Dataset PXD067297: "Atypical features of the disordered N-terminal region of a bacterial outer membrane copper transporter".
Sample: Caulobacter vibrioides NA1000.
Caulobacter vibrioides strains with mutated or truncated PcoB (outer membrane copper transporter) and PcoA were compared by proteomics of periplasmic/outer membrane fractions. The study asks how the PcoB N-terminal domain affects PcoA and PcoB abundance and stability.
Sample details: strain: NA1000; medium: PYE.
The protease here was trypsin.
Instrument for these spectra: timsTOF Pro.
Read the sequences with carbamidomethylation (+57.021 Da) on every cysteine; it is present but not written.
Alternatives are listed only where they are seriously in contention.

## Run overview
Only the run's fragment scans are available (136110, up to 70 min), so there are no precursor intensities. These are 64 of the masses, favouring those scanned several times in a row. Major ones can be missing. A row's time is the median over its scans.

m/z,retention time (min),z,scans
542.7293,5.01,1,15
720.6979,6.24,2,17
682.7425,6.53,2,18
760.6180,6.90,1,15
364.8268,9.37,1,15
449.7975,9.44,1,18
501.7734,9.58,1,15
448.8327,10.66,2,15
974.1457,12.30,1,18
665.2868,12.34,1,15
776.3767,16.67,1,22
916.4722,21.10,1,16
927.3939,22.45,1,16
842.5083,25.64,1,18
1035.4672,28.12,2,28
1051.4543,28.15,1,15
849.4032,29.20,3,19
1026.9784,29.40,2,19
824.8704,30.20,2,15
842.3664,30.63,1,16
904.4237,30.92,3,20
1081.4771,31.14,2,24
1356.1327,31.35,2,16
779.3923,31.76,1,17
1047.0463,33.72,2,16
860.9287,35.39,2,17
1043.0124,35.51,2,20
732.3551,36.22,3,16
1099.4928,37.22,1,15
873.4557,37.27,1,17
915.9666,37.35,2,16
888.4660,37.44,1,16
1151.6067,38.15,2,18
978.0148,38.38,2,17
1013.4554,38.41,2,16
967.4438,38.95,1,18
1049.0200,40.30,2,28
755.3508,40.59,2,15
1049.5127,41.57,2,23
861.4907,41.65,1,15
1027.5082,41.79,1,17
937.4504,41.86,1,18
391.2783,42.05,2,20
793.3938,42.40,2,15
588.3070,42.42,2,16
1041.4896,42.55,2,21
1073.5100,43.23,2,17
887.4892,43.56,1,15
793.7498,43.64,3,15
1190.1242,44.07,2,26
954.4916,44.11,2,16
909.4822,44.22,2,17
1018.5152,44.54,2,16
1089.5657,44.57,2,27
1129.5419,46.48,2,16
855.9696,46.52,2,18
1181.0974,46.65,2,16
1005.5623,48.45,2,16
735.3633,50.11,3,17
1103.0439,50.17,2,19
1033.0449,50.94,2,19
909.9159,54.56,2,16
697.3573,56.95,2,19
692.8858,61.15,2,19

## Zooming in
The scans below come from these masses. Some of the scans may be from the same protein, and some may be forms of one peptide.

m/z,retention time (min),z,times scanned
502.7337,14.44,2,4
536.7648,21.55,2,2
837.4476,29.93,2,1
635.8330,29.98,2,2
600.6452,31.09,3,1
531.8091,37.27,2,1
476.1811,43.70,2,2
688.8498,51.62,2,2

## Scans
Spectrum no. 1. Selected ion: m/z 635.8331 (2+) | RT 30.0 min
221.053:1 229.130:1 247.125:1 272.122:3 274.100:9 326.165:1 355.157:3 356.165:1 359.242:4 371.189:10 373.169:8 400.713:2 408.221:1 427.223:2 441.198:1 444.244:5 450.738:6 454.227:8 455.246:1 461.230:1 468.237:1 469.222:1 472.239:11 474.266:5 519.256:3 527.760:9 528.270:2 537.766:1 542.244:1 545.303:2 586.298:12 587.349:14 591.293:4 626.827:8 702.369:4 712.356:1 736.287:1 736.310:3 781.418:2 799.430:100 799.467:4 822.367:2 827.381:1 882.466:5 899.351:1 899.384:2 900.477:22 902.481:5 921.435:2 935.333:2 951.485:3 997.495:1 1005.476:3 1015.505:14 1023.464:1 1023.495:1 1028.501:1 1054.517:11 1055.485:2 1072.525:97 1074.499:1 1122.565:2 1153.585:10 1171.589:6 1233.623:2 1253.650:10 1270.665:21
Fragment ions: 359.242 y3; 474.266 y4; 587.349 y5; 702.369 y6; 799.430 y7; 900.477 y8; 450.738 y8++; 1015.505 y9; 1072.525 y10; 1171.589 y11; 586.298 y11++; 371.189 b4; 472.239 b5; 229.130 y2-NH3; 781.418 y7-H2O; 882.466 y8-H2O; 997.495 y9-H2O; 1054.517 y10-H2O; 1055.485 y10-NH3; 527.760 y10-H2O++; 1153.585 y11-H2O; 454.227 b5-H2O; 444.244 a5; 626.827 parent-H2O++; 1270.665 parent; 272.122 int. VGD; 373.169 int. VGDT; 441.198 int. PDLD
Suggested sequence: VVGDTPDLDIAR
Estimated confidence: high, 99%
Lower-ranked matches: none
Protein: Beta/gamma crystallin family protein (CCNA_01076, A0A0H3C6F3)

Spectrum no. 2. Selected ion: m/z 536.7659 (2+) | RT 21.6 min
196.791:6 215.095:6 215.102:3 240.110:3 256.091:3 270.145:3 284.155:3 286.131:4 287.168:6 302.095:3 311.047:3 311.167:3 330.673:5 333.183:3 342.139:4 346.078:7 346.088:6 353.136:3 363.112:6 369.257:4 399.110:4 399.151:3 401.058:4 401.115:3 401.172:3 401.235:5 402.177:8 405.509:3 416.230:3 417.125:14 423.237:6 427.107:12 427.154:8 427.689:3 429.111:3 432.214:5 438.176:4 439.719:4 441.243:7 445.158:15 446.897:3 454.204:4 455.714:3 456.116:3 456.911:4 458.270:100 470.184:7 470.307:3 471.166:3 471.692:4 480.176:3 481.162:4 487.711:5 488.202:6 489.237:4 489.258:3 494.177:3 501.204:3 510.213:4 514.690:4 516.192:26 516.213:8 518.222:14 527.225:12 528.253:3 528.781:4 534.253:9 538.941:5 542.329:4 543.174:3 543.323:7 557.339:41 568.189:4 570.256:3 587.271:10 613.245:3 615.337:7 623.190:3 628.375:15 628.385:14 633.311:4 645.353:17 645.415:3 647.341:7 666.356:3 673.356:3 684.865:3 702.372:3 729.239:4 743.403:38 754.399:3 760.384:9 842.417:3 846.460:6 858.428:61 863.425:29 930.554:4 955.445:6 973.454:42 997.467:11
Fragment ions: 458.270 y4; 557.339 y5; 628.375 y6; 743.403 y7; 858.428 y8; 973.454 y9; 215.102 b2; 445.158 b4; 516.192 b5; 441.243 y4-NH3; 955.445 y9-H2O; 528.253 parent-NH3++; 302.095 int. DDA; 346.088 int. DDD; 417.125 int. DDDA
Suggested sequence: VDDDAVPSVR
Estimated confidence: high, 99%
Lower-ranked matches: none
Protein: TonB-dependent receptor (CCNA_01189, A0A0H3C7B9)

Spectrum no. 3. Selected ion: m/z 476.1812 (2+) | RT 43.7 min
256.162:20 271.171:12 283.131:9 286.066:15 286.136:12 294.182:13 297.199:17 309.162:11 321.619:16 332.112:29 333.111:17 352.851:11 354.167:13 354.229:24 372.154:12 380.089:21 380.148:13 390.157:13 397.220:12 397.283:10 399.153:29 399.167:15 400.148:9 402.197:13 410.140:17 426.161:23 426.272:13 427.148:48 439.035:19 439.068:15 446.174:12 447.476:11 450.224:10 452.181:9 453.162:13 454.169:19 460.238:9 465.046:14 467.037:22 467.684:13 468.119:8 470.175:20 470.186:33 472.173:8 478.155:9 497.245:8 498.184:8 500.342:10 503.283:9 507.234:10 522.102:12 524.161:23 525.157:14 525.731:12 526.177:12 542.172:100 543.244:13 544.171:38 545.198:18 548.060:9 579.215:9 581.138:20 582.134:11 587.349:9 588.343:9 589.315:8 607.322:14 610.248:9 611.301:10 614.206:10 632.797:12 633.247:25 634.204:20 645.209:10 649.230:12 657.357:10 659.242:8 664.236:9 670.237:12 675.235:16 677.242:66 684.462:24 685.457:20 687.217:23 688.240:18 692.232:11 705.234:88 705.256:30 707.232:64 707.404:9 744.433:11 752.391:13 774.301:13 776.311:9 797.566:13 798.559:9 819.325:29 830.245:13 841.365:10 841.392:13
Fragment ions: -
Suggested sequence: no peptide assigned

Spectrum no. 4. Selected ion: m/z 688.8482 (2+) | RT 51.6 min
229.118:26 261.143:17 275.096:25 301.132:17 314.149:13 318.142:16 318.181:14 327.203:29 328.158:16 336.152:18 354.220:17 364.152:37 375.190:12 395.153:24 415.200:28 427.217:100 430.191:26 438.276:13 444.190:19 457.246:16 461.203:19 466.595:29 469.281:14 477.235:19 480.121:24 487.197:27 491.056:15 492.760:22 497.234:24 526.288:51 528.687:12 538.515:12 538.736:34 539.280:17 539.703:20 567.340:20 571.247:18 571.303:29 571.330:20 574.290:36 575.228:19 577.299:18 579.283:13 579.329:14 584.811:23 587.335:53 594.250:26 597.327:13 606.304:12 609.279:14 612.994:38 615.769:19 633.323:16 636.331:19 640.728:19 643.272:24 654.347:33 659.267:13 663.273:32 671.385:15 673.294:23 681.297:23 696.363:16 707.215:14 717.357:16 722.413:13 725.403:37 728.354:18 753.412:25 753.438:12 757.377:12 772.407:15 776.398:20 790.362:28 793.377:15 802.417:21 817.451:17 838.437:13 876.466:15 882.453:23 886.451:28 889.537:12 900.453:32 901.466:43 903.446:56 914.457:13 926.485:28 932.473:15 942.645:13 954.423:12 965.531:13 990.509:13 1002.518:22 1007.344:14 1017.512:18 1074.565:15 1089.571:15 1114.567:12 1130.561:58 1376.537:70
Fragment ions: 375.190 y4; 587.335 y6; 900.453 y9; 364.152 b3; 477.235 b4; 574.290 b5; 790.362 b7; 903.446 b8; 1002.518 b9; 1130.561 b11; 229.118 y2-H2O; 882.453 y9-H2O; 336.152 a3
Suggested sequence: FDTLPSELVAGVE
Estimated confidence: high, 99%
Lower-ranked matches: none
Protein: TonB-dependent receptor (CCNA_01189, A0A0H3C7B9)

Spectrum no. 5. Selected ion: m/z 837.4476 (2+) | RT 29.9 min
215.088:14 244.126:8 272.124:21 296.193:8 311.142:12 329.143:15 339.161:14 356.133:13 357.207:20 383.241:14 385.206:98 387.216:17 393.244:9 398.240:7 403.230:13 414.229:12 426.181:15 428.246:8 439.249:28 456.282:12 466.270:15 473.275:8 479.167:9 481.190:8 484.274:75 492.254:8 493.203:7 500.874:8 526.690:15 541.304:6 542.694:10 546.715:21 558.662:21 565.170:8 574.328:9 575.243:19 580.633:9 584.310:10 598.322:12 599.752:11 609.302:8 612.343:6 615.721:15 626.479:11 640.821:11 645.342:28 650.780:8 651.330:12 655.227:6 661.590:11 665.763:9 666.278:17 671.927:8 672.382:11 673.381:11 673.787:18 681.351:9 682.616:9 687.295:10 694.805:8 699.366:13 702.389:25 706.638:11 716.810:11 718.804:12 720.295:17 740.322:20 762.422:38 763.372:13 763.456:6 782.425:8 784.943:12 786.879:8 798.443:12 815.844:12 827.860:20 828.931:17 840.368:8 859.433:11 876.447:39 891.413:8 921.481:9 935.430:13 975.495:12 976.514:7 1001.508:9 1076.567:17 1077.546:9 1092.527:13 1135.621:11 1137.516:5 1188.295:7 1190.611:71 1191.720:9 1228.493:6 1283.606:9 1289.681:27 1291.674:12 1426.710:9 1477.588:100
Fragment ions: 473.275 y4; 574.328 y5; 762.422 y7; 876.447 y8; 1076.567 y10; 1190.611 y12; 1289.681 y13; 645.342 y13++; 272.124 b3; 385.206 b4; 484.274 b5; 541.304 b6; 598.322 b7; 699.366 b8; 798.443 b9; 859.433 y8-NH3; 466.270 b5-H2O; 681.351 b8-H2O; 244.126 a3; 456.282 a5; 828.931 parent-NH3++
Suggested sequence: DGVLVGGTVNSTTQIGR
Estimated confidence: high, 99%
Lower-ranked matches: none
Protein: TonB-dependent receptor (CCNA_01189, A0A0H3C7B9)

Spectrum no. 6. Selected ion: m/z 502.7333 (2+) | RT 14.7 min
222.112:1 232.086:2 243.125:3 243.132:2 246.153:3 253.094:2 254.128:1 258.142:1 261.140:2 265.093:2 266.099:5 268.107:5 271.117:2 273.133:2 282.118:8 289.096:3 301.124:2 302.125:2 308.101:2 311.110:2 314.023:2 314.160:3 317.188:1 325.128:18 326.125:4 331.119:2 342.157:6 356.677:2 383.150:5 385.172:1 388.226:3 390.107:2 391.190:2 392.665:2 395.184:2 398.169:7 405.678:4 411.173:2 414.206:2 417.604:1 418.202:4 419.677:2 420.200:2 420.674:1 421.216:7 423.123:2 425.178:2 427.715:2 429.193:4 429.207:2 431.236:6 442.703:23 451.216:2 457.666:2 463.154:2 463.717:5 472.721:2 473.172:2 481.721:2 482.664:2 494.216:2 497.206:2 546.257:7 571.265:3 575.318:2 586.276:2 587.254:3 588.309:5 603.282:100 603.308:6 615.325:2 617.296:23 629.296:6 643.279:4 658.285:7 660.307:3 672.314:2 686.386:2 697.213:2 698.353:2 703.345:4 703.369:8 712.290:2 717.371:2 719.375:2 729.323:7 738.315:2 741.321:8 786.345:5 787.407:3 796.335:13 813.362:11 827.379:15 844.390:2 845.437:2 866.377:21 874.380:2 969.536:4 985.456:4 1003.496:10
Fragment ions: -
Suggested sequence: unidentified

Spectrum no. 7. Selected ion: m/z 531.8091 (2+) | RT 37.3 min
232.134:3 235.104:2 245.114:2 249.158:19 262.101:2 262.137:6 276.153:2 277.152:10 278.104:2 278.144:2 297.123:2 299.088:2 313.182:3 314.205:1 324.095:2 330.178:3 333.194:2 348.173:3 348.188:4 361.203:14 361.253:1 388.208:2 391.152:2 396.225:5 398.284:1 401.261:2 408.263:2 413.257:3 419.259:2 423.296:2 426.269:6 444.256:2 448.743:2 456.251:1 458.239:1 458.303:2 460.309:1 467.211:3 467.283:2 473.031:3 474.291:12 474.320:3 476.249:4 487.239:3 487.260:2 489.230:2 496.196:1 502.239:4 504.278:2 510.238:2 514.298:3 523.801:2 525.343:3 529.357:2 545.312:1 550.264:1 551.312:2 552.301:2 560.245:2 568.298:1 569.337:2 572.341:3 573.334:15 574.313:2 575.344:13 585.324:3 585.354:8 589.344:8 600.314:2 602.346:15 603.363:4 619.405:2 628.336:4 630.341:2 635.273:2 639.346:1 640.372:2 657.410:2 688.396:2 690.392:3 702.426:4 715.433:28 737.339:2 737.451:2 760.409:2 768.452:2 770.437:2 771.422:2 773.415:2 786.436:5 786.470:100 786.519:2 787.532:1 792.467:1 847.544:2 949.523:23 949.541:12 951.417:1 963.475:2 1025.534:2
Fragment ions: 262.137 y2; 361.203 y3; 474.291 y4; 602.346 y5; 715.433 y6; 786.470 y7; 949.541 y8; 277.152 b2; 348.188 b3; 589.344 b5; 702.426 b6; 245.114 y2-NH3; 585.324 y5-NH3; 768.452 y7-H2O; 330.178 b3-H2O; 249.158 a2; 426.269 int. ALQI; 476.249 int. YALQ
Suggested sequence: LYALQIVDK
Estimated confidence: high, 99%
Lower-ranked matches: none
Protein: Uncharacterized protein (CCNA_03773, A0A0H3CFW6)

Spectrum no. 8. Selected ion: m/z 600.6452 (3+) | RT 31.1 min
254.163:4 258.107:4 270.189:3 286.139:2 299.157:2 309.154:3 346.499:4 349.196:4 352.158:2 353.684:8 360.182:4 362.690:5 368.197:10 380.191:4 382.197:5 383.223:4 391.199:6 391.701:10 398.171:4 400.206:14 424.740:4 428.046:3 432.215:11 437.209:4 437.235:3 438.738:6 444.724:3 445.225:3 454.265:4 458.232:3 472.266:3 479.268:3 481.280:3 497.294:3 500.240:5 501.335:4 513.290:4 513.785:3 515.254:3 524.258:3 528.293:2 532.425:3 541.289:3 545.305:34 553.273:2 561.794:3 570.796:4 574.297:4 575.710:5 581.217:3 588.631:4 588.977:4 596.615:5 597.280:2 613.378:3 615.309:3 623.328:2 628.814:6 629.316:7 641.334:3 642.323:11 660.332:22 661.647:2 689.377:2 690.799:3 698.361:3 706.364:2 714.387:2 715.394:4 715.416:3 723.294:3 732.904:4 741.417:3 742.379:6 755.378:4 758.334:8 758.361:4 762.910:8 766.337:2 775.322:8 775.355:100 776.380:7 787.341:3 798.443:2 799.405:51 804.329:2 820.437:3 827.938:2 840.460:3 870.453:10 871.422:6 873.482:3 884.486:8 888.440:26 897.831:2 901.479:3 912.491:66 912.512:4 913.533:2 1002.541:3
Fragment ions: 432.215 y3; 545.305 y4; 660.332 y5; 775.355 y6; 888.440 y7; 444.724 y7++; 254.163 b2; 641.334 b7; 742.379 b8; 799.405 b9; 400.206 b9++; 912.491 b10; 513.290 b11++; 570.796 b12++; 762.910 b15++; 258.107 y2-H2O; 642.323 y5-H2O; 758.334 y6-NH3; 871.422 y7-NH3; 615.309 y11-NH3++; 479.268 b5-H2O; 623.328 b7-H2O; 362.690 b8-H2O++; 391.199 b9-H2O++; 561.794 b12-H2O++; 714.387 a8
Suggested sequence: RPGSVGSTGLIDDLRQE
Estimated confidence: high, 99%
Lower-ranked matches: none
Protein: Uncharacterized protein (CCNA_03773, A0A0H3CFW6)

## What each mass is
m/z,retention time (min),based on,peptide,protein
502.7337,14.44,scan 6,no label,-
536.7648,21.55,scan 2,VDDDAVPSVR,TonB-dependent receptor (A0A0H3C7B9)
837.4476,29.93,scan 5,DGVLVGGTVNSTTQIGR,TonB-dependent receptor (A0A0H3C7B9)
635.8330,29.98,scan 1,VVGDTPDLDIAR,Beta/gamma crystallin family protein (A0A0H3C6F3)
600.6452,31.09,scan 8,RPGSVGSTGLIDDLRQE,Uncharacterized protein (A0A0H3CFW6)
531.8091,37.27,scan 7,LYALQIVDK,Uncharacterized protein (A0A0H3CFW6)
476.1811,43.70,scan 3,no label,-
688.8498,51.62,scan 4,FDTLPSELVAGVE,TonB-dependent receptor (A0A0H3C7B9)

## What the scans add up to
- Scans 2, 4 and 5: 3 peptides of TonB-dependent receptor (CCNA_01189, A0A0H3C7B9). These scans cover residues 237-249, 426-442 and 503-512 of its 966 residues.
- Scans 7 and 8: 2 peptides of Uncharacterized protein (CCNA_03773, A0A0H3CFW6). These scans cover residues 217-225 and 241-257 of its 391 residues.